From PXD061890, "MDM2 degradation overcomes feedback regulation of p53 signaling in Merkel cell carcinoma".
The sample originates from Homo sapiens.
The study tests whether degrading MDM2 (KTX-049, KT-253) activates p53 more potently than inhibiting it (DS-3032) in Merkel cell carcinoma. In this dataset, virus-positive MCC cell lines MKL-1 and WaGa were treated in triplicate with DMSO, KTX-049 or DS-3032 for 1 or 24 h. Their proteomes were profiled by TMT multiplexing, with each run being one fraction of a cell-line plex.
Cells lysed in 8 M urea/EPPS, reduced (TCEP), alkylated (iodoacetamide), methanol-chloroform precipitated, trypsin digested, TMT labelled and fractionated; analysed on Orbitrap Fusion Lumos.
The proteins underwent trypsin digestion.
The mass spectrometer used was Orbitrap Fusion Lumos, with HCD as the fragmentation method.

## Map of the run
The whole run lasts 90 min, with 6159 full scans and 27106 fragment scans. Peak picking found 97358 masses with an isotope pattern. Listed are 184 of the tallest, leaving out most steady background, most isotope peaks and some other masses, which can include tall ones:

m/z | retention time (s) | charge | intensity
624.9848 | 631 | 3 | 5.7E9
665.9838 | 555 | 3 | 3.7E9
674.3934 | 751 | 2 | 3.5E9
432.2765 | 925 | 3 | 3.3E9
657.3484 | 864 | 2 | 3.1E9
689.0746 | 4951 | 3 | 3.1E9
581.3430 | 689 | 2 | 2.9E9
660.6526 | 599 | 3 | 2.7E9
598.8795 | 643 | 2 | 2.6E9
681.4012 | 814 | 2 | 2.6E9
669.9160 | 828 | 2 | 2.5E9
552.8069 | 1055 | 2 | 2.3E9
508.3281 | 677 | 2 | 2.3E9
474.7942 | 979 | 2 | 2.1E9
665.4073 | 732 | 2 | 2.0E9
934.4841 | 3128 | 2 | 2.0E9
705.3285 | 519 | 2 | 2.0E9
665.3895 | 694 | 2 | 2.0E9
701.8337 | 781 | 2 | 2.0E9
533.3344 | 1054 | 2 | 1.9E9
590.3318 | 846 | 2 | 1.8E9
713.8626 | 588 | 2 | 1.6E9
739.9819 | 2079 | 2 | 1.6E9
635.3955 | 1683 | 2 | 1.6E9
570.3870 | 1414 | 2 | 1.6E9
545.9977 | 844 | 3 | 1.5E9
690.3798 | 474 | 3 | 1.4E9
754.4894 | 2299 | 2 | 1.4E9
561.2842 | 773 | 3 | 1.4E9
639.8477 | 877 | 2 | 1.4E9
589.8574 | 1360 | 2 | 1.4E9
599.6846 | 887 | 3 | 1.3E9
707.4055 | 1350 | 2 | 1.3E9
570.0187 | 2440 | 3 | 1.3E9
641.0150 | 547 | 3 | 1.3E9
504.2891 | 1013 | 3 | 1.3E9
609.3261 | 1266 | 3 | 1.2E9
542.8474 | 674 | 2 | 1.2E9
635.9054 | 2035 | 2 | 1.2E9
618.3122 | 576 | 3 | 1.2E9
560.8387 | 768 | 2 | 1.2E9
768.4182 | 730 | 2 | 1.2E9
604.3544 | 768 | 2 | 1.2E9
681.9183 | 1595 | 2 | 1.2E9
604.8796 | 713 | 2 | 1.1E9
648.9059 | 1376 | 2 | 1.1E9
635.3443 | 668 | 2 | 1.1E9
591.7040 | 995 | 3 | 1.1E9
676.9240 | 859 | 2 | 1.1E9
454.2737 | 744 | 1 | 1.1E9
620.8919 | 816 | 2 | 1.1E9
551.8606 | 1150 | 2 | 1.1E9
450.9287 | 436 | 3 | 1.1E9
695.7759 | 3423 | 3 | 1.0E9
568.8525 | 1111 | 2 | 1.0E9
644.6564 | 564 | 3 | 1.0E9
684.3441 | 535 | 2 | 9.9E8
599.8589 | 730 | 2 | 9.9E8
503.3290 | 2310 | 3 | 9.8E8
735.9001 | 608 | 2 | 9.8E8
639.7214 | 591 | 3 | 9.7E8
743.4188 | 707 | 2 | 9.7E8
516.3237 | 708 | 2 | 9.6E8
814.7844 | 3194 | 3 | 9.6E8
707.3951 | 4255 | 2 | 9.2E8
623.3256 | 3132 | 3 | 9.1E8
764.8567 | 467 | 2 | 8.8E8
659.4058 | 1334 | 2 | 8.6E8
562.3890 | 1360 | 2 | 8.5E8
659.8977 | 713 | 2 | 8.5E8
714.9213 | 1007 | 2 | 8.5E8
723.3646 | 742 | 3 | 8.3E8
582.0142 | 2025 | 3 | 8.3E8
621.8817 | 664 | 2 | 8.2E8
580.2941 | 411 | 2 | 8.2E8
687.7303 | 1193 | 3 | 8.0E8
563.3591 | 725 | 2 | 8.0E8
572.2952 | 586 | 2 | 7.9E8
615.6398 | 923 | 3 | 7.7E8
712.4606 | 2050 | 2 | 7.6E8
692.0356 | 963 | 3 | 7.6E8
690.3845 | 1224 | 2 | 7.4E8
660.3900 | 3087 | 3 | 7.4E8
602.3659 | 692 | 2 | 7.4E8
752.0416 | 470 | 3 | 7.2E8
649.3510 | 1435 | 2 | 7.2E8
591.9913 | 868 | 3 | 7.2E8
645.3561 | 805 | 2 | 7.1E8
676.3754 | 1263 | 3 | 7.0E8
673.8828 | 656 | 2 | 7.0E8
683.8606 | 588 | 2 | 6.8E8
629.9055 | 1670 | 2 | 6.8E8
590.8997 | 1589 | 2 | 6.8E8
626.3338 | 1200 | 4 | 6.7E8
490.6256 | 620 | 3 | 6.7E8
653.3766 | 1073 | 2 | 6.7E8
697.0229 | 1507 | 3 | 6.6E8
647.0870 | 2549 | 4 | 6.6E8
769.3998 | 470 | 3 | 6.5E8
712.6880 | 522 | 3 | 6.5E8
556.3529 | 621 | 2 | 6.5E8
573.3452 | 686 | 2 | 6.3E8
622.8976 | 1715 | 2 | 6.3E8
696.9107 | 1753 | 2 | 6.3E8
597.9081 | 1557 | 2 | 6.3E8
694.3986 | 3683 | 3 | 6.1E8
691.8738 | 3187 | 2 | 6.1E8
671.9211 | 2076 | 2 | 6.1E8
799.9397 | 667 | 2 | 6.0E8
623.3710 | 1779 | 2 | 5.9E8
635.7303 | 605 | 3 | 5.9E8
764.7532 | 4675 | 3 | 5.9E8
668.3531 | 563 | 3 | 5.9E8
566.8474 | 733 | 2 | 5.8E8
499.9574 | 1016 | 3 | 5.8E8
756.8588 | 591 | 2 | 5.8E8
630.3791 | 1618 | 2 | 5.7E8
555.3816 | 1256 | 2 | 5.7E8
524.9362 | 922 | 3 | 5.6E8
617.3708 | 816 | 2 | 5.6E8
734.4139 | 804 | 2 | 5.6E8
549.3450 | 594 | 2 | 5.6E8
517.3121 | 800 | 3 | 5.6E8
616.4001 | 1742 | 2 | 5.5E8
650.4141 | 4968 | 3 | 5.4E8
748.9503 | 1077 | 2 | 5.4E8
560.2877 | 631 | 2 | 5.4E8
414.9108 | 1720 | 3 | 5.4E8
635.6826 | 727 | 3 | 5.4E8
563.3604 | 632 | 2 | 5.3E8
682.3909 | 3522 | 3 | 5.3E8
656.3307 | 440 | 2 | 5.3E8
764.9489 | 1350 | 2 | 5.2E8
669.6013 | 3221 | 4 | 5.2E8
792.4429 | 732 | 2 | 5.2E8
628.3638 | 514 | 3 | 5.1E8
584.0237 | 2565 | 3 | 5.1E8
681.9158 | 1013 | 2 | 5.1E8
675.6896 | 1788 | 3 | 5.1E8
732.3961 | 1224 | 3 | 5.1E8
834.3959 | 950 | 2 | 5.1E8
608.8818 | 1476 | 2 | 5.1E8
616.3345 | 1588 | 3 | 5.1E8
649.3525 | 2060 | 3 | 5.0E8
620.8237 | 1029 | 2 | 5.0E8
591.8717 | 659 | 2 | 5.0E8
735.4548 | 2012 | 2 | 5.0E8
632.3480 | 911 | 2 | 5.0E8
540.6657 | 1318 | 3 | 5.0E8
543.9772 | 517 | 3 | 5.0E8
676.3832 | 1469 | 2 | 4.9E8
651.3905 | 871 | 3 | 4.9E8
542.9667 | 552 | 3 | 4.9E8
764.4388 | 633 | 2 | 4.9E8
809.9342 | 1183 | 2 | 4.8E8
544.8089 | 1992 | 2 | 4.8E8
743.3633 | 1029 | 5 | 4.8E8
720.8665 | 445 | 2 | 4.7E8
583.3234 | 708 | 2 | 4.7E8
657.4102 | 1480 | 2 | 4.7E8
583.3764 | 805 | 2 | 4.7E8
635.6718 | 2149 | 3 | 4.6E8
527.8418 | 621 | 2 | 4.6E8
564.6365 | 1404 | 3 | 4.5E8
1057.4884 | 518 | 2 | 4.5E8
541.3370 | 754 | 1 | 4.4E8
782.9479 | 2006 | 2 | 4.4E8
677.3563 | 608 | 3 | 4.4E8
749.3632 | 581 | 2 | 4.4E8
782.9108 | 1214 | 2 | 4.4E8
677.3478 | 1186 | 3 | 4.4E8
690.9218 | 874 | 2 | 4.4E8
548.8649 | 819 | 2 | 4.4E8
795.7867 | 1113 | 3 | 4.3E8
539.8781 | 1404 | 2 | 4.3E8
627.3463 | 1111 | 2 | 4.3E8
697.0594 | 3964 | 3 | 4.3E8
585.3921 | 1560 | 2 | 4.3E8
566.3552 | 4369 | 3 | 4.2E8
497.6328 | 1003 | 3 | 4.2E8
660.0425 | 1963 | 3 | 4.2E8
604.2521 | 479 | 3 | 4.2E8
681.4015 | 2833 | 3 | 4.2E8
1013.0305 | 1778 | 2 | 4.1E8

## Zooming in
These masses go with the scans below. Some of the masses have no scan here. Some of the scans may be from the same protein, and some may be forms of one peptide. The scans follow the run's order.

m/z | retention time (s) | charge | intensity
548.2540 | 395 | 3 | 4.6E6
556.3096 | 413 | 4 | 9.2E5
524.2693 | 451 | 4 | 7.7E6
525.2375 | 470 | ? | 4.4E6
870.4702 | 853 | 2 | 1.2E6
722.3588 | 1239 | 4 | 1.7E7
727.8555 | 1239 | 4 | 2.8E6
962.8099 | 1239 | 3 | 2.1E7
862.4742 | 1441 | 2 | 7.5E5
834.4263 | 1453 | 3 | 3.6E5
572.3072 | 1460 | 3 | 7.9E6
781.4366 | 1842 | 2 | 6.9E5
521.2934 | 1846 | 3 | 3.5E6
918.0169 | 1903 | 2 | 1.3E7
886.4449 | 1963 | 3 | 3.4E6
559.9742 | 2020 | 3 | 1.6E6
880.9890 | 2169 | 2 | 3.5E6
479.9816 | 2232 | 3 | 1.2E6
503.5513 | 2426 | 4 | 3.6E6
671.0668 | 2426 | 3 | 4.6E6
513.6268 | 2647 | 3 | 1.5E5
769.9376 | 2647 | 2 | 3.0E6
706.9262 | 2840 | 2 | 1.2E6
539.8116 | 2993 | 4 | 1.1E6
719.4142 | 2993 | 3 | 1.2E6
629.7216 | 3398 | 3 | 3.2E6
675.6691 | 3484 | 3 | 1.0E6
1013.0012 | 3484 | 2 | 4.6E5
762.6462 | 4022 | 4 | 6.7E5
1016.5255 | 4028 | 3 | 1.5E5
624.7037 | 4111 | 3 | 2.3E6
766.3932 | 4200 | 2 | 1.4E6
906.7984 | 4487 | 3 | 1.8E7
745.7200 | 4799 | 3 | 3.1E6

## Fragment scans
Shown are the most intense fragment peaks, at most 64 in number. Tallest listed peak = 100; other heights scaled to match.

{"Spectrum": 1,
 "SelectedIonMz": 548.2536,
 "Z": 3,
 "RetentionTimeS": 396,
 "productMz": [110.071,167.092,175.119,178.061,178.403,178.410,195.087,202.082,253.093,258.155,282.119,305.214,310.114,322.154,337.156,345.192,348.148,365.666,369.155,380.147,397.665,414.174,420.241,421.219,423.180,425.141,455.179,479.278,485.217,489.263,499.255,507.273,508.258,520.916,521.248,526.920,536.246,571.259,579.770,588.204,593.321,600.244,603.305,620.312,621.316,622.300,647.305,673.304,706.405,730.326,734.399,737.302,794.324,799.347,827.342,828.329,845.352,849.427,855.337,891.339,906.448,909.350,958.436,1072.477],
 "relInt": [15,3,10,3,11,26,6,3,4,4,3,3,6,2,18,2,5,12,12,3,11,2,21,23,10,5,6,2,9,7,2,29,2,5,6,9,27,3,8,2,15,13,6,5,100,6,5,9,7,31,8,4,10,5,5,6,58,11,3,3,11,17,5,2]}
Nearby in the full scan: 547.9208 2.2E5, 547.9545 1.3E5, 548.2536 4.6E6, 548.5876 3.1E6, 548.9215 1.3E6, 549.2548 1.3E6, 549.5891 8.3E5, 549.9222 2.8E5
Ions assigned: 175.119 is y1; 322.154 is y2; 485.217 is y3; 600.244 is y4; 737.302 is y5; 369.155 is y5^2; 794.324 is y6; 397.665 is y6^2; 909.350 is y7; 455.179 is y7^2; 420.241 is b1; 507.273 is b2; 621.316 is b3; 734.399 is b4; 849.427 is b5; 906.448 is b6; 579.770 is b8^2; 258.155 is y2-CH4SO; 421.219 is y3-CH4SO; 536.246 is y4-CH4SO; 673.304 is y5-CH4SO; 337.156 is y5-CH4SO^2; 730.326 is y6-CH4SO; 365.666 is y6-CH4SO^2; 845.352 is y7-CH4SO; 891.339 is y7-H2O; 423.180 is y7-CH4SO^2; 958.436 is y8-CH4SO; 1072.477 is y9-CH4SO; 489.263 is b2-H2O; 603.305 is b3-H2O; 571.259 is b8-NH3^2; 479.278 is a2; 593.321 is a3; 706.405 is a4; 526.920 is precursor-CH4SO^3; 167.092 is internal-GH-CO; 195.087 is internal-GH; 202.082 is internal-SN; 253.093 is internal-HD; 310.114 is internal-N(+0.98)GH; 425.141 is internal-N(+0.98)GHD; 110.071 is imm(H); 305.214 is intact tag
Putative peptide: (+304.21)-DSNIN(+0.98)GHDYM(+15.99)R [99%]

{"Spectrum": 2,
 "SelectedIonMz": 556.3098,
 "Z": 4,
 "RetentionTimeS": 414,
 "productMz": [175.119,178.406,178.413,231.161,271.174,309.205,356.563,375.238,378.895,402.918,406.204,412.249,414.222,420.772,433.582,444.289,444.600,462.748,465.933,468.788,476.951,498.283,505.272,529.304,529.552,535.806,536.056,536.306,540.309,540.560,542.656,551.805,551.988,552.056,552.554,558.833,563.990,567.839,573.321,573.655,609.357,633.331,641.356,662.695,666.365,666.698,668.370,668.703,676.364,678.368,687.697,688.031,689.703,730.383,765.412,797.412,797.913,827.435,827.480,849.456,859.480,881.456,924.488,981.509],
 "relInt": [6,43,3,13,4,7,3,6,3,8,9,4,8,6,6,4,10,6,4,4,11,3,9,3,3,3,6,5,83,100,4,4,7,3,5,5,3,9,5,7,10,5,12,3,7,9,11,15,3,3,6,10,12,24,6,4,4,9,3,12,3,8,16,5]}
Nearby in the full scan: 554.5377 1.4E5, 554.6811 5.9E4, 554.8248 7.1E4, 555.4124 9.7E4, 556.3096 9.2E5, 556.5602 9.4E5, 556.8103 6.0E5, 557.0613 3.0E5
Ions assigned: 175.119 is y1; 406.204 is y4; 505.272 is y5; 633.331 is y6; 730.383 is y7; 827.435 is y8; 414.222 is y8^2; 924.488 is y9; 462.748 is y9^2; 797.412 is y15^2; 881.456 is y17^2; 231.161 is b1^2; 433.582 is b9^3; 465.933 is b10^3; 498.283 is b11^3; 859.480 is b13^2; 573.321 is b13^3; 765.412 is y15-CH4SO^2; 849.456 is y17-CH4SO^2; 271.174 is b2-NH3^2; 468.788 is b6-NH3^2; 567.839 is b8-NH3^2; 641.356 is b9-NH3^2; 540.309 is precursor-CH4SO^4; 551.805 is precursor-H2O^4; 552.056 is precursor-NH3^4; 540.560 is precursor-CH4SO^4+i; 573.655 is b13^3+i; 797.913 is y15^2+i
Putative peptide: (+304.21)-RPAPARPTM(+15.99)PPPQVSGSR [99%]

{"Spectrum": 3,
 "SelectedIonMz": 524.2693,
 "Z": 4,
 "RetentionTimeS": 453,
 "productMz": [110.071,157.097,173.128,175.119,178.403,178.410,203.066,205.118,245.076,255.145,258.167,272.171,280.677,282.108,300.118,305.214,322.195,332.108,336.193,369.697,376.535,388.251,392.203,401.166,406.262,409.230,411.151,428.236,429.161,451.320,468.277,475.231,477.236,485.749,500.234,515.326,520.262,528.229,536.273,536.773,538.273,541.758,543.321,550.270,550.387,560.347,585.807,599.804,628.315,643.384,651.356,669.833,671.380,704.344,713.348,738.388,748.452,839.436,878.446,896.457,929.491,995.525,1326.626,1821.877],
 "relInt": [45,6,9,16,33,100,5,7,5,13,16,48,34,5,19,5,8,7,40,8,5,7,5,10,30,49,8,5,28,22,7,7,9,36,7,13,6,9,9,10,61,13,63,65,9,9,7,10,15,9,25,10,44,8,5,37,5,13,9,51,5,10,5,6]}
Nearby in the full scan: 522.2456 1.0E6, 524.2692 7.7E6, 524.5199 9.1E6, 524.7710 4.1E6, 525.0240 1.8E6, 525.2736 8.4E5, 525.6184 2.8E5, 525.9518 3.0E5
Ions assigned: 175.119 is y1; 272.171 is y2; 409.230 is y3; 205.118 is y3^2; 538.273 is y4; 651.356 is y5; 738.388 is y6; 369.697 is y6^2; 839.436 is y7; 896.457 is y8; 995.525 is y9; 1326.626 is y12; 475.231 is y13^3; 406.262 is b1; 543.321 is b2; 671.380 is b3; 336.193 is b3^2; 428.236 is b5^2; 485.749 is b6^2; 550.270 is b7^2; 599.804 is b8^2; 628.315 is b9^2; 255.145 is y2-NH3; 392.203 is y3-NH3; 520.262 is y4-H2O; 878.446 is y8-H2O; 477.236 is b6-NH3^2; 541.758 is b7-NH3^2; 669.833 is b10-H2O^2; 713.348 is b11-H2O^2; 515.326 is a2; 643.384 is a3; 157.097 is internal-VG; 203.066 is internal-SD; 245.076 is internal-DE; 282.108 is internal-PSD-H2O; 300.118 is internal-PSD; 332.108 is internal-SDE; 401.166 is internal-DEVG; 429.161 is internal-PSDE; 528.229 is internal-PSDEV; 110.071 is imm(H); 305.214 is intact tag
Putative peptide: (+304.21)-THQPSDEVGTSIEHPR [99%]

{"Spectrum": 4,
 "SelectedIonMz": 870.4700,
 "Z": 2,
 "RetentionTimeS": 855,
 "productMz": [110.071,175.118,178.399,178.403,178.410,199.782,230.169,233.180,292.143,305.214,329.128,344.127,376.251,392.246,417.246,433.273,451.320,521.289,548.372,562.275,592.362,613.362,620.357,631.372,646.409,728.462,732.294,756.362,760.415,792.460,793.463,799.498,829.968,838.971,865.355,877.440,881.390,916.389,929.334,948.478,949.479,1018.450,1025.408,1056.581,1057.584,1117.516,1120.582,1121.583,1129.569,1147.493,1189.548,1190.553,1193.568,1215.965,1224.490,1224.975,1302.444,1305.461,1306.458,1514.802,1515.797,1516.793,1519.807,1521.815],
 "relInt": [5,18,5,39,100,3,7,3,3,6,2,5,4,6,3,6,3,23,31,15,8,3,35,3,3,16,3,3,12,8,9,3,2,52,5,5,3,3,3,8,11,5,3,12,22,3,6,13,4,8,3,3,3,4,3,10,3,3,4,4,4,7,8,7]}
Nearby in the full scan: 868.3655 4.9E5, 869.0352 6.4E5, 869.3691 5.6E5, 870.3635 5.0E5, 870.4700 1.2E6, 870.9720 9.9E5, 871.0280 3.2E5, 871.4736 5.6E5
Ions assigned: 451.320 is y1; 548.372 is y2; 792.460 is y4; 1120.582 is y7; 392.246 is b1; 521.289 is b2; 620.357 is b3; 877.440 is b5; 948.478 is b6; 728.462 is y4-CH4SO; 799.498 is y5-CH4SO; 1056.581 is y7-CH4SO; 592.362 is a3; 329.128 is internal-PC(+57.02)A; 305.214 is intact tag
Putative peptide: (+304.21)-SEVPC(+57.02)APM(+15.99)PK(+304.21) [99%]

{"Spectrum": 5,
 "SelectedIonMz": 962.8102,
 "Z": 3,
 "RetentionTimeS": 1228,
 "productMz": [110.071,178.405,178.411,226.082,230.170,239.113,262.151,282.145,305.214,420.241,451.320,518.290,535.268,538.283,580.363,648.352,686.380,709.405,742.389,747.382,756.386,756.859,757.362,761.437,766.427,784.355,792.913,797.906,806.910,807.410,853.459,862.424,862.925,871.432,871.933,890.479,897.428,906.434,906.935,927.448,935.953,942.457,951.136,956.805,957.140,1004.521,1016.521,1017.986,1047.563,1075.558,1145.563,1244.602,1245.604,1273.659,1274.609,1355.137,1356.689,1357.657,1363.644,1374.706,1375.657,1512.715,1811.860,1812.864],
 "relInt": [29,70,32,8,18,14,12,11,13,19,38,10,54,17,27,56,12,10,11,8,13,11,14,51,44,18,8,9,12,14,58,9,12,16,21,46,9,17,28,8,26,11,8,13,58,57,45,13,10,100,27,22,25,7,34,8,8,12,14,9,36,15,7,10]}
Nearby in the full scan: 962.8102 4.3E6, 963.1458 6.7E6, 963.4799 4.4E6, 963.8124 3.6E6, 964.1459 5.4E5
Ions assigned: 451.320 is y1; 580.363 is y2; 709.405 is y3; 766.427 is y4; 853.459 is y5; 1016.521 is y6; 1145.563 is y7; 1274.609 is y8; 1375.657 is y9; 1512.715 is y10; 756.859 is y10^2; 1811.860 is y13; 906.434 is y13^2; 420.241 is b1; 535.268 is b2; 648.352 is b3; 761.437 is b4; 890.479 is b5; 1004.521 is b6; 1075.558 is b7; 1273.659 is b9; 1374.706 is b10; 756.386 is b11^2; 806.910 is b12^2; 871.432 is b13^2; 935.953 is b14^2; 897.428 is y13-H2O^2; 1356.689 is b10-H2O; 747.382 is b11-H2O^2; 797.906 is b12-H2O^2; 862.424 is b13-H2O^2; 862.925 is b13-NH3^2; 927.448 is b14-NH3^2; 1047.563 is a7; 956.805 is precursor-H2O^3; 957.140 is precursor-NH3^3; 239.113 is internal-TH; 110.071 is imm(H); 305.214 is intact tag; 757.362 is y10^2+i; 807.410 is b12^2+i; 871.933 is b13^2+i; 906.935 is y13^2+i; 1812.864 is y13+i
Putative peptide: (+304.21)-DDIIENAPTTHTEEYSGEEK(+304.21) [99%]

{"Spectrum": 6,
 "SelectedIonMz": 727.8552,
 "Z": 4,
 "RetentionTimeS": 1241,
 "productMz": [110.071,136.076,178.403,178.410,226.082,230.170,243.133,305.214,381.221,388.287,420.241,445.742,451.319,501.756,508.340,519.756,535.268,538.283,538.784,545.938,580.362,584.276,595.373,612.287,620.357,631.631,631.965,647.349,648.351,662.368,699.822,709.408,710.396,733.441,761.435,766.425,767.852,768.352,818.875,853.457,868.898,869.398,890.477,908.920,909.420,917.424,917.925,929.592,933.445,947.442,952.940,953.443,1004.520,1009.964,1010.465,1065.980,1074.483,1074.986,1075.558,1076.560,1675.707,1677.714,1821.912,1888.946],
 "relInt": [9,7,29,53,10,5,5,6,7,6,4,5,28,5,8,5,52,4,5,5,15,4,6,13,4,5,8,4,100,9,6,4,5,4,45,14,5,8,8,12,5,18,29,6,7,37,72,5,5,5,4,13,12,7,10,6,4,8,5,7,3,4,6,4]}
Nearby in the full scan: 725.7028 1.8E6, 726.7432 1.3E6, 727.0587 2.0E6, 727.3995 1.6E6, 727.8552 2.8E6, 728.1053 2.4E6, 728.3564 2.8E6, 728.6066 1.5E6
Against scan 5, the neutral mass is about 21.98 Da heavier. Recurring here: scan 5's b5, b6, b7, y1, y2, y3, y4 and y5. Shifted by that mass, divided by the ion's charge: scan 5's y10^2 to 767.852, y13^2 to 917.424.
Ions assigned: 451.319 is y1; 580.362 is y2; 709.408 is y3; 766.425 is y4; 853.457 is y5; 584.276 is y7^2; 767.852 is y10^2; 868.898 is y12^2; 917.424 is y13^2; 952.940 is y14^2; 1009.964 is y15^2; 1074.483 is y16^2; 420.241 is b1; 535.268 is b2; 648.351 is b3; 761.435 is b4; 890.477 is b5; 1004.520 is b6; 1075.558 is b7; 1065.980 is y16-NH3^2; 620.357 is a3; 733.441 is a4; 243.133 is internal-IE; 110.071 is imm(H); 136.076 is imm(Y); 305.214 is intact tag; 768.352 is y10^2+i; 917.925 is y13^2+i; 1010.465 is y15^2+i; 1074.986 is y16^2+i; 1076.560 is b7+i
Putative peptide: (+304.21)-DDIIENAPTTHTEEYSGEEK(+304.21) with a sodium ion in place of a proton (+21.982 Da) (unlocalised) [90%]

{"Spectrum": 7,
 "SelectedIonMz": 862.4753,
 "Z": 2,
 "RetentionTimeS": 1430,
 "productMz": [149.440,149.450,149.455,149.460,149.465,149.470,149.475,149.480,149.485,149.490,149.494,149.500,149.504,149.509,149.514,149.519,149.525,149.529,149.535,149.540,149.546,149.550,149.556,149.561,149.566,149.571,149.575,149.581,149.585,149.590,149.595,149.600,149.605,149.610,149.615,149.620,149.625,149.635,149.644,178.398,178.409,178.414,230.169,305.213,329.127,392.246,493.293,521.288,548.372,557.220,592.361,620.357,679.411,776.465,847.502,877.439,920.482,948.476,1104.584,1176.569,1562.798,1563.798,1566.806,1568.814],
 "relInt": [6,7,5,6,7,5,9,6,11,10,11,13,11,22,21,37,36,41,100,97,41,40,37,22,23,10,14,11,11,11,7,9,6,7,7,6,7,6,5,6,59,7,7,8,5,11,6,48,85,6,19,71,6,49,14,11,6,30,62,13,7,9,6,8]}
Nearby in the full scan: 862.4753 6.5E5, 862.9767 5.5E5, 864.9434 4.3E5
Against scan 4, this peptide measures about 15.99 Da lighter. Recurring here: scan 4's b1, b2, b3, b5, b6 and y2. Moved by the same mass: scan 4's y4 to 776.465, y7 to 1104.584.
Ions assigned: 548.372 is y2; 679.411 is y3; 776.465 is y4; 847.502 is y5; 1104.584 is y7; 392.246 is b1; 521.288 is b2; 620.357 is b3; 877.439 is b5; 948.476 is b6; 1176.569 is b8; 493.293 is a2; 592.361 is a3; 920.482 is a6; 329.127 is internal-PC(+57.02)A; 557.220 is internal-PC(+57.02)APM; 305.213 is intact tag
Putative peptide: (+304.21)-SEVPC(+57.02)APMPK(+304.21) [99%]

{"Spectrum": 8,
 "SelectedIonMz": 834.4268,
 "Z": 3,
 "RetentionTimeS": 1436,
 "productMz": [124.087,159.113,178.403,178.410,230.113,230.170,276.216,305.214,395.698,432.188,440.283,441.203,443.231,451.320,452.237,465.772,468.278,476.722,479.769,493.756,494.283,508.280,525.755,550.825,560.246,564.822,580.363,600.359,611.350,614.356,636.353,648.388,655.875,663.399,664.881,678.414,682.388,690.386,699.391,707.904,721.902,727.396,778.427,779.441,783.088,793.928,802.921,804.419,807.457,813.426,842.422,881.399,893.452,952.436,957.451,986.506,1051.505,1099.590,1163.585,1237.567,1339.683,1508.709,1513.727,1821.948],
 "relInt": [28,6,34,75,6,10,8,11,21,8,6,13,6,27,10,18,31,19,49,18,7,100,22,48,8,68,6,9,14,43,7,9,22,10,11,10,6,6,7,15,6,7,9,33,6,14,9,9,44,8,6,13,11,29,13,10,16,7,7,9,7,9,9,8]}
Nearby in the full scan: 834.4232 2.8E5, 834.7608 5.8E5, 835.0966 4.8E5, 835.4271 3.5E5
Ions assigned: 451.320 is y1; 611.350 is y2; 682.388 is y3; 779.441 is y4; 395.698 is b5^2; 452.237 is b6^2; 525.755 is b7^2; 1163.585 is b8; 443.231 is b6-H2O^2; 986.506 is b7-CH4SO; 1099.590 is b8-CH4SO; 305.214 is intact tag
Putative peptide: (+304.21)-GGHM(+15.99)SLM(+15.99)LPGYNQPAC(+57.02)K(+304.21) [90%]

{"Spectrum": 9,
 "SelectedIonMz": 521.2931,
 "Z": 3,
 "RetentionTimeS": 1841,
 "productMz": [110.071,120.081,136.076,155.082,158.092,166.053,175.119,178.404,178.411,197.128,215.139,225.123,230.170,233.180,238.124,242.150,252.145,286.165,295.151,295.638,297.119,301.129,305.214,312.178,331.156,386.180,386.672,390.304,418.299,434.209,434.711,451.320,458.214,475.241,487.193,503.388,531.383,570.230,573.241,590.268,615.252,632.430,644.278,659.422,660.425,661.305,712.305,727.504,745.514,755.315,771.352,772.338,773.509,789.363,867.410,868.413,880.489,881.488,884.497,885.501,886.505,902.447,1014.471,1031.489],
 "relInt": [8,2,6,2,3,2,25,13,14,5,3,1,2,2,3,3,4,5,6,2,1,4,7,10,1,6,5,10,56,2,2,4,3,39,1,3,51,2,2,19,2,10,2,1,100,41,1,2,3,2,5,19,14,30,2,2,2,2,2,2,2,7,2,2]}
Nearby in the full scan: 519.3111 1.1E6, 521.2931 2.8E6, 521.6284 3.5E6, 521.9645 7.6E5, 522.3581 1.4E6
Ions assigned: 175.119 is y1; 312.178 is y2; 475.241 is y3; 238.124 is y3^2; 590.268 is y4; 295.638 is y4^2; 661.305 is y5; 331.156 is y5^2; 789.363 is y6; 902.447 is y7; 1031.489 is y8; 418.299 is b1; 531.383 is b2; 660.425 is b3; 773.509 is b4; 158.092 is y1-NH3; 295.151 is y2-NH3; 458.214 is y3-NH3; 573.241 is y4-NH3; 644.278 is y5-NH3; 771.352 is y6-H2O; 772.338 is y6-NH3; 386.180 is y6-H2O^2; 386.672 is y6-NH3^2; 1014.471 is y8-NH3; 390.304 is a1; 503.388 is a2; 632.430 is a3; 745.514 is a4; 242.150 is internal-IQ; 301.129 is internal-YH; 487.193 is internal-ADYH; 110.071 is imm(H); 136.076 is imm(Y); 305.214 is intact tag
Putative peptide: (+304.21)-LLEIQADYHR [99%]

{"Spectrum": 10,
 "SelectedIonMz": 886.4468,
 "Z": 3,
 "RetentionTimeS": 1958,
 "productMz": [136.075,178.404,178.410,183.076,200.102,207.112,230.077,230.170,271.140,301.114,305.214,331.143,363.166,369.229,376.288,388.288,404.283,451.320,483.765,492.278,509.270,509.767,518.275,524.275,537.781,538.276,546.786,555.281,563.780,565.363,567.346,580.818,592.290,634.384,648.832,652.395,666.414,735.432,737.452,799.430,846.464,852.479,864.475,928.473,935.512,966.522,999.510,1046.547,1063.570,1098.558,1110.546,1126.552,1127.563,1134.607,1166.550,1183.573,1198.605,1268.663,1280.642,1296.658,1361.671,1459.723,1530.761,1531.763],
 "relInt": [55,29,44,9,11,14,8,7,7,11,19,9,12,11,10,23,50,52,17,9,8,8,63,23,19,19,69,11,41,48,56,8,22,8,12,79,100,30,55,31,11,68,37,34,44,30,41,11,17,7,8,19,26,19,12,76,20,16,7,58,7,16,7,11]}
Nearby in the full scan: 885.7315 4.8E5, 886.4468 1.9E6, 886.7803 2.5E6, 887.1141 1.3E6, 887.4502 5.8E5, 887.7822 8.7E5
Ions assigned: 451.320 is y1; 565.363 is y2; 652.395 is y3; 799.430 is y4; 928.473 is y5; 999.510 is y6; 1127.563 is y7; 1198.605 is y8; 1361.671 is y9; 1531.763 is y11; 404.283 is b1; 567.346 is b2; 666.414 is b3; 737.452 is b4; 852.479 is b5; 966.522 is b6; 1126.552 is b7; 1183.573 is b8; 1296.658 is b9; 1459.723 is b10; 1530.761 is b11; 634.384 is y3-H2O; 735.432 is y4-CH4SO; 864.475 is y5-CH4SO; 935.512 is y6-CH4SO; 1063.570 is y7-CH4SO; 1110.546 is y7-NH3; 555.281 is y7-H2O^2; 1134.607 is y8-CH4SO; 1166.550 is b8-NH3; 376.288 is a1; 1098.558 is a7; 1268.663 is a9; 200.102 is internal-AQ; 230.077 is internal-DN; 271.140 is internal-AQA; 301.114 is internal-ADN; 331.143 is internal-C(+57.02)GL; 363.166 is internal-YAQ; 136.075 is imm(Y); 305.214 is intact tag
Putative peptide: (+304.21)-VYVADNC(+57.02)GLYAQAEM(+15.99)SNK(+304.21) [99%]

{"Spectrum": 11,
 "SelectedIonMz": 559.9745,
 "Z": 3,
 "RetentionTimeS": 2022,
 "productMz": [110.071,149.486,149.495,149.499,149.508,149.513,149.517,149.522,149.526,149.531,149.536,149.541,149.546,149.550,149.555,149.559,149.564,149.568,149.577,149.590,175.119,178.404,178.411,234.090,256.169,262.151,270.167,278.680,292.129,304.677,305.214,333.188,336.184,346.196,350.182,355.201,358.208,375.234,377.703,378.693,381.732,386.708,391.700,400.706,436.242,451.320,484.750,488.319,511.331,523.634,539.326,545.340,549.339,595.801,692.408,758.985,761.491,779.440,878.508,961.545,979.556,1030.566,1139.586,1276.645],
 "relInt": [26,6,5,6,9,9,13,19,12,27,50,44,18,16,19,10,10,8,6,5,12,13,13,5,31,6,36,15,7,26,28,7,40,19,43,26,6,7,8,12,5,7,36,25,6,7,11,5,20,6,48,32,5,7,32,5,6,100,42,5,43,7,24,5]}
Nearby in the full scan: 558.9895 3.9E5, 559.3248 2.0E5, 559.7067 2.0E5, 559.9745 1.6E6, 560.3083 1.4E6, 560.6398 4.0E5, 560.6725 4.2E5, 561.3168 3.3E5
Ions assigned: 175.119 is y1; 262.151 is y2; 375.234 is y3; 488.319 is y4; 545.340 is y5; 692.408 is y6; 779.440 is y7; 878.508 is y8; 979.556 is y9; 1139.586 is y10; 1276.645 is y11; 539.326 is b2; 270.167 is b2^2; 350.182 is b3^2; 400.706 is b4^2; 595.801 is b8^2; 358.208 is y3-NH3; 961.545 is y9-H2O; 391.700 is b4-H2O^2; 484.750 is b6-H2O^2; 511.331 is a2; 292.129 is internal-SFG; 110.071 is imm(H); 305.214 is intact tag
Putative peptide: (+304.21)-PHC(+57.02)TVSFGLLSR [99%]

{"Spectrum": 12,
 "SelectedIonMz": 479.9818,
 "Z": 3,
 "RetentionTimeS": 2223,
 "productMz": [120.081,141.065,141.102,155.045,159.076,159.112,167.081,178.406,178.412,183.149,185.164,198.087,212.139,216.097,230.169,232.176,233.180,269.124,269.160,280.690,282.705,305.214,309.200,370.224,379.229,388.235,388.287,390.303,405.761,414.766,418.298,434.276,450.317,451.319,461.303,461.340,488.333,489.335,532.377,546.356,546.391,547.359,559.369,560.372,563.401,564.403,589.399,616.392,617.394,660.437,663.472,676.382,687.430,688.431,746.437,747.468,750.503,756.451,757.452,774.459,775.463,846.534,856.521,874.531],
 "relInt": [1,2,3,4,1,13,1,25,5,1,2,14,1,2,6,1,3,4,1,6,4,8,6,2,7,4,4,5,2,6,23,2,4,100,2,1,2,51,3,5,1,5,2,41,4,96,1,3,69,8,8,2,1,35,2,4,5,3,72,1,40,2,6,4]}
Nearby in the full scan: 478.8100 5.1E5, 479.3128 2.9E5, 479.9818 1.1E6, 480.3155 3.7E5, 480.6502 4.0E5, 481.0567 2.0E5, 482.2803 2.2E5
Ions assigned: 451.319 is y1; 564.403 is y2; 282.705 is y2^2; 663.472 is y3; 750.503 is y4; 418.298 is b1; 489.335 is b2; 560.372 is b3; 617.394 is b4; 688.431 is b5; 775.463 is b6; 874.531 is b7; 546.391 is y2-H2O; 757.452 is b6-H2O; 856.521 is b7-H2O; 390.303 is a1; 461.340 is a2; 532.377 is a3; 589.399 is a4; 660.437 is a5; 747.468 is a6; 846.534 is a7; 141.065 is internal-AS-H2O; 159.076 is internal-AS; 198.087 is internal-GAS-H2O; 216.097 is internal-GAS; 305.214 is intact tag
Putative peptide: (+304.21)-LAAGASVLK(+304.21) [99%]

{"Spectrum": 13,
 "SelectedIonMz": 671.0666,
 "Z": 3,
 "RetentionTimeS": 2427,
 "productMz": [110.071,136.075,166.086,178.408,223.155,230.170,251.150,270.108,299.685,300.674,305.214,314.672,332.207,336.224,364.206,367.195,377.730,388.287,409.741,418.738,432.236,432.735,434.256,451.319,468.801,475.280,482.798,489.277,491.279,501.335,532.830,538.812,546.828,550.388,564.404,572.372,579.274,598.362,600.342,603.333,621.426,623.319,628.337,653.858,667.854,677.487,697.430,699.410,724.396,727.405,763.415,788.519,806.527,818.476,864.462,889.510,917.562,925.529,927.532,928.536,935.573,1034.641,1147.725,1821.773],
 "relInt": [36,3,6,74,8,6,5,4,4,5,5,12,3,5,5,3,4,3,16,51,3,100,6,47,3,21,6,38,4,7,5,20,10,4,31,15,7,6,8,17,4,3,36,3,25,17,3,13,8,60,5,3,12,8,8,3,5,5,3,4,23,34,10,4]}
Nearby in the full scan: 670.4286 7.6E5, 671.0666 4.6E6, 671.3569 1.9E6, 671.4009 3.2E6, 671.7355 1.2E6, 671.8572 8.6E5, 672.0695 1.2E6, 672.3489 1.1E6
Ions assigned: 451.319 is y1; 564.404 is y2; 677.487 is y3; 806.527 is y4; 935.573 is y5; 1034.641 is y6; 1147.725 is y7; 434.256 is b1; 491.279 is b2; 628.337 is b3; 314.672 is b3^2; 727.405 is b4; 364.206 is b4^2; 864.462 is b5; 432.735 is b5^2; 489.277 is b6^2; 538.812 is b7^2; 603.333 is b8^2; 667.854 is b9^2; 724.396 is b10^2; 788.519 is y4-H2O; 917.562 is y5-H2O; 600.342 is a3; 699.410 is a4; 223.155 is internal-HI-CO; 251.150 is internal-HI; 110.071 is imm(H); 305.214 is intact tag
Putative peptide: (+304.21)-EGHVHIVEELLK(+304.21) [99%]

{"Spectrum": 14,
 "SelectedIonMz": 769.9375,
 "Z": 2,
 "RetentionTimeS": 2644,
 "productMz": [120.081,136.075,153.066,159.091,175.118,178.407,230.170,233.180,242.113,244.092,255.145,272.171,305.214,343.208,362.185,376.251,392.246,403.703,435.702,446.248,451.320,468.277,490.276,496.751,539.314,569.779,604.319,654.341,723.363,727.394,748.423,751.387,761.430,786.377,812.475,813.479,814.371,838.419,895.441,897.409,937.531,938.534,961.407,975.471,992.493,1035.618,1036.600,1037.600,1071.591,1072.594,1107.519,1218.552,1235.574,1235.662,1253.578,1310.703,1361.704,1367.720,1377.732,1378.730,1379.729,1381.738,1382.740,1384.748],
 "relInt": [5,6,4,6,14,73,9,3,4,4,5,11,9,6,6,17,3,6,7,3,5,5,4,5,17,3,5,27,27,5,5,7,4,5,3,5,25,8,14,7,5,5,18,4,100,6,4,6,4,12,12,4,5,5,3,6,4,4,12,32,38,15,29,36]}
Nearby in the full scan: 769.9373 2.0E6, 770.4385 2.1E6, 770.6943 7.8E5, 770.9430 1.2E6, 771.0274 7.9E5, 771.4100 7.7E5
Ions assigned: 175.118 is y1; 812.475 is y7; 1071.591 is y10; 468.277 is b1; 727.394 is b4; 937.531 is b6; 1036.600 is b7; 136.075 is imm(Y); 159.091 is imm(W); 305.214 is intact tag; 938.534 is b6+i; 1037.600 is b7+i
Putative peptide: (+304.21)-YGTTPLVWAAR [90%]

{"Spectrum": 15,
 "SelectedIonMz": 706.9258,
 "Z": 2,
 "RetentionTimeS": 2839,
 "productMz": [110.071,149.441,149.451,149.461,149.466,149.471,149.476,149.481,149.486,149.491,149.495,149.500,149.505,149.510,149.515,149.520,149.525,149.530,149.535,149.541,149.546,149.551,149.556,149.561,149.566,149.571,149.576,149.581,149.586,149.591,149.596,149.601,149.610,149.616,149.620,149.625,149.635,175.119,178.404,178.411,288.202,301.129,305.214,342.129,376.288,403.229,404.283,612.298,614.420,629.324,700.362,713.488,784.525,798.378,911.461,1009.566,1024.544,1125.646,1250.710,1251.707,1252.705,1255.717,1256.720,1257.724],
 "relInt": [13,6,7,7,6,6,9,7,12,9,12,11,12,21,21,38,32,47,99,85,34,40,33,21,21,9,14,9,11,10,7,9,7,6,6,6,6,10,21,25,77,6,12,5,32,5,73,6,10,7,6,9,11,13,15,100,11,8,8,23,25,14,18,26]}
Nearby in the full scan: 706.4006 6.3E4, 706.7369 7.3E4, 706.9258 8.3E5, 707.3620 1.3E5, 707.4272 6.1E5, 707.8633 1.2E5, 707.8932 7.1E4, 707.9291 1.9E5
Ions assigned: 175.119 is y1; 288.202 is y2; 403.229 is y3; 629.324 is y5; 700.362 is y6; 1009.566 is y9; 404.283 is b1; 614.420 is b3; 713.488 is b4; 784.525 is b5; 1125.646 is b8; 612.298 is y5-NH3; 376.288 is a1; 342.129 is internal-PED; 305.214 is intact tag
Putative peptide: (+304.21)-VPLVAPEDLR [99%]

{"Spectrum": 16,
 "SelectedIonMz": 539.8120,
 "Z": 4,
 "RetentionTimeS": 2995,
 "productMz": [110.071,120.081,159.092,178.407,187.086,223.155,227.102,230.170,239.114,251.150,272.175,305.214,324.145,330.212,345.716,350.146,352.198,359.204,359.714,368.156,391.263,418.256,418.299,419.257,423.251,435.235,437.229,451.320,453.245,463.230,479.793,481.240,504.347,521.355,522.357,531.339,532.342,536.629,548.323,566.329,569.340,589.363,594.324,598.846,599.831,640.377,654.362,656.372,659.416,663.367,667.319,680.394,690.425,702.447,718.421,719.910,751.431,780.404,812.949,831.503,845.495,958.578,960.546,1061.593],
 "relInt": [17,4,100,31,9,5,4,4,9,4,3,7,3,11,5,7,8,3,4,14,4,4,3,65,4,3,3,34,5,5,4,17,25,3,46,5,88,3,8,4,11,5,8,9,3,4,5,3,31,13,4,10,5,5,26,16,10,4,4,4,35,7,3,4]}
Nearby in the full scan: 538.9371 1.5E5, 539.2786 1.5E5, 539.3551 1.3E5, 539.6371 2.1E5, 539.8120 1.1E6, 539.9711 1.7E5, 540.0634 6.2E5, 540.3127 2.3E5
Ions assigned: 451.320 is y1; 522.357 is y2; 659.416 is y3; 330.212 is y3^2; 845.495 is y4; 423.251 is y4^2; 958.578 is y5; 479.793 is y5^2; 548.323 is y6^2; 598.846 is y7^2; 663.367 is y8^2; 719.910 is y9^2; 812.949 is y10^2; 419.257 is b1; 532.342 is b2; 718.421 is b3; 831.503 is b4; 960.546 is b5; 1061.593 is b6; 599.831 is b7^2; 656.372 is b8^2; 654.362 is y8-H2O^2; 391.263 is a1; 504.347 is a2; 690.425 is a3; 223.155 is internal-HI-CO; 239.114 is internal-TH; 251.150 is internal-HI; 324.145 is internal-WH; 350.146 is internal-ETH-H2O; 352.198 is internal-THI; 368.156 is internal-ETH; 437.229 is internal-HIW; 481.240 is internal-LETH; 110.071 is imm(H); 159.092 is imm(W); 305.214 is intact tag
Putative peptide: (+304.21)-NIWLETHIWHAK(+304.21) [99%]

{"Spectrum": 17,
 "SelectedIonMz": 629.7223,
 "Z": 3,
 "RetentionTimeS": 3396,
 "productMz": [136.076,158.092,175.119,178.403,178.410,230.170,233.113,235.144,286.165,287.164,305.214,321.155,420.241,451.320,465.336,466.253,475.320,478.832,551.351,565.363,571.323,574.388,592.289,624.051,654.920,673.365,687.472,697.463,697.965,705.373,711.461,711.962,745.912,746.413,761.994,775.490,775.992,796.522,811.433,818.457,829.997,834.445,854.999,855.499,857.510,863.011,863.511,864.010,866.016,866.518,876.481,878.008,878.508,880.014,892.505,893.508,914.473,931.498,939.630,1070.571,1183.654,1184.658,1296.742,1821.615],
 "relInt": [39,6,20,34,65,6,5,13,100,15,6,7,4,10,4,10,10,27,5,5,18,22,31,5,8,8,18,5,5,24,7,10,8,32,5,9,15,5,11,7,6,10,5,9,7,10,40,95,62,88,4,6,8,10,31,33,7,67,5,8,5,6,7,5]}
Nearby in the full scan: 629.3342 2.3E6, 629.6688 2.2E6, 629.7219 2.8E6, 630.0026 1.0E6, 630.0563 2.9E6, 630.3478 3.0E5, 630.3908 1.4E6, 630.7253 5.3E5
Ions assigned: 175.119 is y1; 834.445 is y7; 931.498 is y8; 466.253 is y8^2; 475.320 is b2; 574.388 is b3; 687.472 is b4; 478.832 is b6^2; 654.920 is b10^2; 711.461 is b11^2; 775.490 is b12^2; 158.092 is y1-NH3; 321.155 is y2-NH3; 914.473 is y8-NH3; 1070.571 is y9-NH3; 1183.654 is y10-NH3; 1296.742 is y11-NH3; 939.630 is b6-NH3; 624.051 is precursor-NH3^3; 136.076 is imm(Y); 305.214 is intact tag; 711.962 is b11^2+i; 775.992 is b12^2+i; 1184.658 is y10-NH3+i
Putative peptide: (+304.21)-GLVLLRPPASLQYR [99%]

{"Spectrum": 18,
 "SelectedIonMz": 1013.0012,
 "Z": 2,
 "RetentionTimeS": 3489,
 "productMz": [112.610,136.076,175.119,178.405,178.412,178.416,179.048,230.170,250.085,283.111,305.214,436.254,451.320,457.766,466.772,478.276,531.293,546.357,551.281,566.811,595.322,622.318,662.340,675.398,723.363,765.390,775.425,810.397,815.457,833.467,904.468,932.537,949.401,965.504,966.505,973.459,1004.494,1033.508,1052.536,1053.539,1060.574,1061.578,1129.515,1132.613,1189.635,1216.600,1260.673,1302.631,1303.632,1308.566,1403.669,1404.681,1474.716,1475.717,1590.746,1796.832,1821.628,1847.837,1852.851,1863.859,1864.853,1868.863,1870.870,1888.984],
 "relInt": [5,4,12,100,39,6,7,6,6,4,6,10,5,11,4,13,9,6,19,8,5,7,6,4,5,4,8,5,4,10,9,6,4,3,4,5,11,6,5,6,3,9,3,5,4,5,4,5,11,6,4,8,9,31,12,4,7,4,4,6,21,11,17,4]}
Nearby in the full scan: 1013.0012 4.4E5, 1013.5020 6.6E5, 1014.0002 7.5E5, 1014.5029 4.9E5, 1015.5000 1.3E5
Ions assigned: 175.119 is y1; 478.276 is y4; 765.390 is y7; 965.504 is y9; 1052.536 is y10; 1302.631 is y12; 1403.669 is y13; 1474.716 is y14; 436.254 is b1; 551.281 is b2; 622.318 is b3; 723.363 is b4; 810.397 is b5; 973.459 is b6; 1129.515 is b8-H2O; 1004.494 is precursor-NH3^2; 136.076 is imm(Y); 305.214 is intact tag; 966.505 is y9+i; 1053.539 is y10+i
Putative peptide: (+304.21)-MDATSYSSIASEFGVR [99%]

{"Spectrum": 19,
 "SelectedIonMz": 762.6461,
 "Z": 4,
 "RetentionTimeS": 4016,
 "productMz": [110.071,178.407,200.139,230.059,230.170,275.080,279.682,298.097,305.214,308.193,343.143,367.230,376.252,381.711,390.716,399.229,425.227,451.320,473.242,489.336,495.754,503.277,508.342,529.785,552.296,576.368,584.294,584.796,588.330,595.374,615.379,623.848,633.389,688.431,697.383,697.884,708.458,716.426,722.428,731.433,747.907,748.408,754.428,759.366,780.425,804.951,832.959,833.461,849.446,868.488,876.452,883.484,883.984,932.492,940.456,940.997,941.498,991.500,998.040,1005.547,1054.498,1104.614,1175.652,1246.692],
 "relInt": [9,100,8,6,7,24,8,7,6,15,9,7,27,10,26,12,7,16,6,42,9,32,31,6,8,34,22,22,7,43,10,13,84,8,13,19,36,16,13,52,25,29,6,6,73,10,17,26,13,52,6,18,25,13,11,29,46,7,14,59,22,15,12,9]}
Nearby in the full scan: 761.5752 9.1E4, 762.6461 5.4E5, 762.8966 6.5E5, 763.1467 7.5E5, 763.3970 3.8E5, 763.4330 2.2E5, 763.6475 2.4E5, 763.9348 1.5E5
Ions assigned: 451.320 is y1; 508.342 is y2; 595.374 is y3; 708.458 is y4; 868.488 is y5; 1005.547 is y6; 503.277 is y6^2; 1104.614 is y7; 1175.652 is y8; 588.330 is y8^2; 1246.692 is y9; 623.848 is y9^2; 697.383 is y10^2; 747.907 is y11^2; 832.959 is y13^2; 883.484 is y14^2; 940.997 is y15^2; 376.252 is b1; 489.336 is b2; 576.368 is b3; 633.389 is b4; 780.425 is b5; 940.456 is b6; 1054.498 is b7; 932.492 is y15-NH3^2; 615.379 is b4-H2O; 716.426 is b5-CH4SO; 876.452 is b6-CH4SO; 275.080 is internal-C(+57.02)N; 298.097 is internal-HC(+57.02); 110.071 is imm(H); 305.214 is intact tag; 697.884 is y10^2+i; 748.408 is y11^2+i; 833.461 is y13^2+i; 883.984 is y14^2+i; 941.498 is y15^2+i
Putative peptide: (+304.21)-ALSGM(+15.99)C(+57.02)NIDTGLTFAAVHC(+57.02)LSGK(+304.21) [99%]

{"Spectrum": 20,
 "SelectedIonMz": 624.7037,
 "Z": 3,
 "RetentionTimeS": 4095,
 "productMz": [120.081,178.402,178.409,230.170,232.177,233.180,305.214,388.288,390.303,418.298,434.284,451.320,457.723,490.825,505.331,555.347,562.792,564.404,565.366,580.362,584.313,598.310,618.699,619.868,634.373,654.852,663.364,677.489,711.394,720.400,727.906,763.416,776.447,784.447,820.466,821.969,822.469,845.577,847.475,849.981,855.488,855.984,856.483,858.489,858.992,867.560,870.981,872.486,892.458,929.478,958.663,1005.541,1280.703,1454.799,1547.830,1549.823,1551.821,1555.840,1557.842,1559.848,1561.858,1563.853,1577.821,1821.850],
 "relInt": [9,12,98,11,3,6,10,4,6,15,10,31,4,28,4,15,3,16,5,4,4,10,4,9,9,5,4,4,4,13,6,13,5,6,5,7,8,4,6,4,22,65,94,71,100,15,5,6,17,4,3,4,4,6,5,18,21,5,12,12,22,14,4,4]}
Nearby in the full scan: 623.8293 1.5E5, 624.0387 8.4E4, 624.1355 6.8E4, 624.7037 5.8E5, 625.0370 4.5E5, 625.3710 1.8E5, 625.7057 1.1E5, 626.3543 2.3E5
Ions assigned: none
Putative peptide: unknown

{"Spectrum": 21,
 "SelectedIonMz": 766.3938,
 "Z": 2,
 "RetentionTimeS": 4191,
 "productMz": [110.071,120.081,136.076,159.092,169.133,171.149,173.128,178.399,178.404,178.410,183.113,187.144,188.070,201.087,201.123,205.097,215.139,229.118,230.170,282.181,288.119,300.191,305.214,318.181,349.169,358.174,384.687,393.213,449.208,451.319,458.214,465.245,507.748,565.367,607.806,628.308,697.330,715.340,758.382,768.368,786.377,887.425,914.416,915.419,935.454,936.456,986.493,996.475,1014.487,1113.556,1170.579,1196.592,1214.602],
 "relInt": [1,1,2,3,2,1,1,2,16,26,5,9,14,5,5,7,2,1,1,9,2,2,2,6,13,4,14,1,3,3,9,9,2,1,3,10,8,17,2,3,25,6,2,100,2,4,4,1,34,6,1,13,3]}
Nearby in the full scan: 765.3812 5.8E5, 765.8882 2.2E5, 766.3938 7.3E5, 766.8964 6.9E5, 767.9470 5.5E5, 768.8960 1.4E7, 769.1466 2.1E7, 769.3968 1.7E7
Ions assigned: 205.097 is y1; 318.181 is y2; 465.245 is b1; 628.308 is b2; 715.340 is b3; 786.377 is b4; 915.419 is b5; 1014.487 is b6; 1113.556 is b7; 1214.602 is b8; 697.330 is b3-H2O; 768.368 is b4-H2O; 996.475 is b6-H2O; 1196.592 is b8-H2O; 758.382 is a4; 887.425 is a5; 986.493 is a6; 173.128 is internal-VT-CO; 183.113 is internal-VT-H2O; 187.144 is internal-TL-CO; 201.087 is internal-AE; 201.123 is internal-VT; 215.139 is internal-TL; 229.118 is internal-EV; 282.181 is internal-VVT-H2O; 288.119 is internal-SAE; 300.191 is internal-VVT; 136.076 is imm(Y); 159.092 is imm(W); 305.214 is intact tag
Putative peptide: (+304.21)-C(+57.02)YSAEVVTLW [99%]

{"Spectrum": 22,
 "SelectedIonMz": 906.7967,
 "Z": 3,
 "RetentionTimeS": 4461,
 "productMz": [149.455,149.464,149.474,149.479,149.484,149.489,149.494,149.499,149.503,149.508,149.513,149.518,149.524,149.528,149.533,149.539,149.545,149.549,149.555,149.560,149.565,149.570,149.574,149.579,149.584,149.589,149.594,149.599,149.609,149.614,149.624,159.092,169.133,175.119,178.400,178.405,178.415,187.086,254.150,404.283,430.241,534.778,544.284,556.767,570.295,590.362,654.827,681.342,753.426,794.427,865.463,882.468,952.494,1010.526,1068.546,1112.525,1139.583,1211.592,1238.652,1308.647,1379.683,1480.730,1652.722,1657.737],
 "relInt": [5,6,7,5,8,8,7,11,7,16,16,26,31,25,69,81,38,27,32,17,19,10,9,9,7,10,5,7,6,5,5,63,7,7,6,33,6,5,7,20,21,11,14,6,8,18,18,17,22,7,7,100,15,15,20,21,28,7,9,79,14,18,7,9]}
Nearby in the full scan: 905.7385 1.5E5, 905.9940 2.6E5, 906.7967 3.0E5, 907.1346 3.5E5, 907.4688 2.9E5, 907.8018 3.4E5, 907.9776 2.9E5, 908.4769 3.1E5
Ions assigned: 175.119 is y1; 430.241 is y4; 544.284 is y5; 681.342 is y6; 794.427 is y7; 865.463 is y8; 952.494 is y9; 1112.525 is y10; 556.767 is y10^2; 1211.592 is y11; 1308.647 is y12; 654.827 is y12^2; 1379.683 is y13; 1480.730 is y14; 404.283 is b1; 590.362 is b2; 753.426 is b3; 882.468 is b4; 1068.546 is b5; 1139.583 is b6; 1238.652 is b7; 159.092 is imm(W)
Putative peptide: (+304.21)-VWYEWAVTAPVC(+57.02)SAIHNPTGR [99%]

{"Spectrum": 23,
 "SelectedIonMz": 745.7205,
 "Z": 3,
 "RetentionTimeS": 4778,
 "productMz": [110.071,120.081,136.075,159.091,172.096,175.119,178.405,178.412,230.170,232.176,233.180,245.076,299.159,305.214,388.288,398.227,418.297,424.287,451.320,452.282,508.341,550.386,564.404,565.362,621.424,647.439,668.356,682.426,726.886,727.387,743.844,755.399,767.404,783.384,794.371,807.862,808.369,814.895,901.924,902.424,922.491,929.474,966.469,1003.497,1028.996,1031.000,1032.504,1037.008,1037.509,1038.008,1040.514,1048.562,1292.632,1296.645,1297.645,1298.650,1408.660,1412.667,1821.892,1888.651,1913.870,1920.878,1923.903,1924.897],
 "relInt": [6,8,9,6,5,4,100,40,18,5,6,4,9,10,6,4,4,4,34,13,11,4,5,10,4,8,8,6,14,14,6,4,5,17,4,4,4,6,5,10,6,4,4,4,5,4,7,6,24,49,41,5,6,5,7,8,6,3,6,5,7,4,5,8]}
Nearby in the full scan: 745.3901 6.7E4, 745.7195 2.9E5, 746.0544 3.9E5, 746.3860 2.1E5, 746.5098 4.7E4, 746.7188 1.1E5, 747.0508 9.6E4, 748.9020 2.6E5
Ions assigned: 451.320 is y1; 508.341 is y2; 621.424 is y3; 1048.562 is y6; 726.886 is y9^2; 452.282 is b1; 668.356 is b3; 783.384 is b4; 424.287 is a1; 120.081 is imm(F); 136.075 is imm(Y); 305.214 is intact tag; 727.387 is y9^2+i
Putative peptide: (+304.21)-FTDDYQLFEELGK(+304.21) + a sodium ion in place of a proton (+21.982 Da) (site open) [90%]

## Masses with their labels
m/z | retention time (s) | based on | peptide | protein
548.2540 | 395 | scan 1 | (+304.21)-DSNIN(+0.98)GHDYM(+15.99)R | KIDINS220
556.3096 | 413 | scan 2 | (+304.21)-RPAPARPTM(+15.99)PPPQVSGSR | SH3BP1
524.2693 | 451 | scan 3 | (+304.21)-THQPSDEVGTSIEHPR | POP1
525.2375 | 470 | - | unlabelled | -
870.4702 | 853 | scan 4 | (+304.21)-SEVPC(+57.02)APM(+15.99)PK(+304.21) | POP1
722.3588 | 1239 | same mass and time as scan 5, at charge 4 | (+304.21)-DDIIENAPTTHTEEYSGEEK(+304.21) | PRMT5
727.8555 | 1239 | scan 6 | (+304.21)-DDIIENAPTTHTEEYSGEEK(+304.21) plus a sodium ion in place of a proton (+21.982 Da), site not determined | PRMT5
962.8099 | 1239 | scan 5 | (+304.21)-DDIIENAPTTHTEEYSGEEK(+304.21) | PRMT5
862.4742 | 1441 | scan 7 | (+304.21)-SEVPC(+57.02)APMPK(+304.21) | POP1
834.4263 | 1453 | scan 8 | (+304.21)-GGHM(+15.99)SLM(+15.99)LPGYNQPAC(+57.02)K(+304.21) | WDR7
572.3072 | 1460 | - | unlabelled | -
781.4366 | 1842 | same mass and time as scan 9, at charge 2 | (+304.21)-LLEIQADYHR | SH3BP1 (or a close relative)
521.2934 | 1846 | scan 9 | (+304.21)-LLEIQADYHR | SH3BP1 (or a close relative)
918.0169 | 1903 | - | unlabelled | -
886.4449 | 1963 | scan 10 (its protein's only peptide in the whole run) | (+304.21)-VYVADNC(+57.02)GLYAQAEM(+15.99)SNK(+304.21) | MRM3 (rests on one peptide)
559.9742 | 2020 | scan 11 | (+304.21)-PHC(+57.02)TVSFGLLSR | WDR7
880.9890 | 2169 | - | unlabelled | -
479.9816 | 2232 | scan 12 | (+304.21)-LAAGASVLK(+304.21) | SH3BP1 (or a close relative)
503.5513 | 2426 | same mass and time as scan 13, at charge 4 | (+304.21)-EGHVHIVEELLK(+304.21) | KIDINS220
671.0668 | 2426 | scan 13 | (+304.21)-EGHVHIVEELLK(+304.21) | KIDINS220
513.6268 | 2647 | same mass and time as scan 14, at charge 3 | (+304.21)-YGTTPLVWAAR | KIDINS220
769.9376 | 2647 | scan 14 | (+304.21)-YGTTPLVWAAR | KIDINS220
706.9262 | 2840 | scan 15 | (+304.21)-VPLVAPEDLR | PRMT5
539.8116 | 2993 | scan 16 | (+304.21)-NIWLETHIWHAK(+304.21) | POP1
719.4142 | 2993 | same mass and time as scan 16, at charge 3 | (+304.21)-NIWLETHIWHAK(+304.21) | POP1
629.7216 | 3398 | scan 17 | (+304.21)-GLVLLRPPASLQYR | POP1
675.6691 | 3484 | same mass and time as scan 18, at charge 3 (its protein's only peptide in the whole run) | (+304.21)-MDATSYSSIASEFGVR | TMX3 (rests on one peptide)
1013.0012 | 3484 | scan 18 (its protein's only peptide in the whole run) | (+304.21)-MDATSYSSIASEFGVR | TMX3 (rests on one peptide)
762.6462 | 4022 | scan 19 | (+304.21)-ALSGM(+15.99)C(+57.02)NIDTGLTFAAVHC(+57.02)LSGK(+304.21) | POP1
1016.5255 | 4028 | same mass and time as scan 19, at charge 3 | (+304.21)-ALSGM(+15.99)C(+57.02)NIDTGLTFAAVHC(+57.02)LSGK(+304.21) | POP1
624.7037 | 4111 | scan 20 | unlabelled | -
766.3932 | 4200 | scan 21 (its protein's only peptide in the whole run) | (+304.21)-C(+57.02)YSAEVVTLW | CDK5 (rests on one peptide)
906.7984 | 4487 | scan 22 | (+304.21)-VWYEWAVTAPVC(+57.02)SAIHNPTGR | PRMT5
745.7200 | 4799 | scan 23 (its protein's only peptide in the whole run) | (+304.21)-FTDDYQLFEELGK(+304.21) with a sodium ion in place of a proton (+21.982 Da); the site is not settled | CAMK2G (rests on one peptide)

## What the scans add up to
- Scans 1, 13 and 14: 3 peptides of Kinase D-interacting substrate of 220 kDa (KIDINS220, Q9ULH0). These scans cover residues 81-92, 169-179 and 825-835 of its 1771 residues.
- Scans 2, 9 and 12: 3 peptides of SH3 domain-binding protein 1 (SH3BP1, Q9Y3L3). These scans cover residues 230-239, 313-321 and 567-584 of its 701 residues. 2 of the peptides could also come from a close relative.
- Scans 3, 4, 7, 16, 17 and 19: 5 peptides of Ribonucleases P/MRP protein subunit POP1 (POP1, Q99575). These scans cover residues 199-210, 265-287, 741-750, 752-767 and 1003-1016 of its 1024 residues.
- Scans 5, 6, 15 and 22: 3 peptides of Protein arginine N-methyltransferase 5 (PRMT5, O14744). These scans cover residues 155-184 and 611-631 of its 637 residues.
- Scans 8 and 11: 2 peptides of WD repeat-containing protein 7 (WDR7, Q9Y4E6). These scans cover residues 829-857 of its 1490 residues.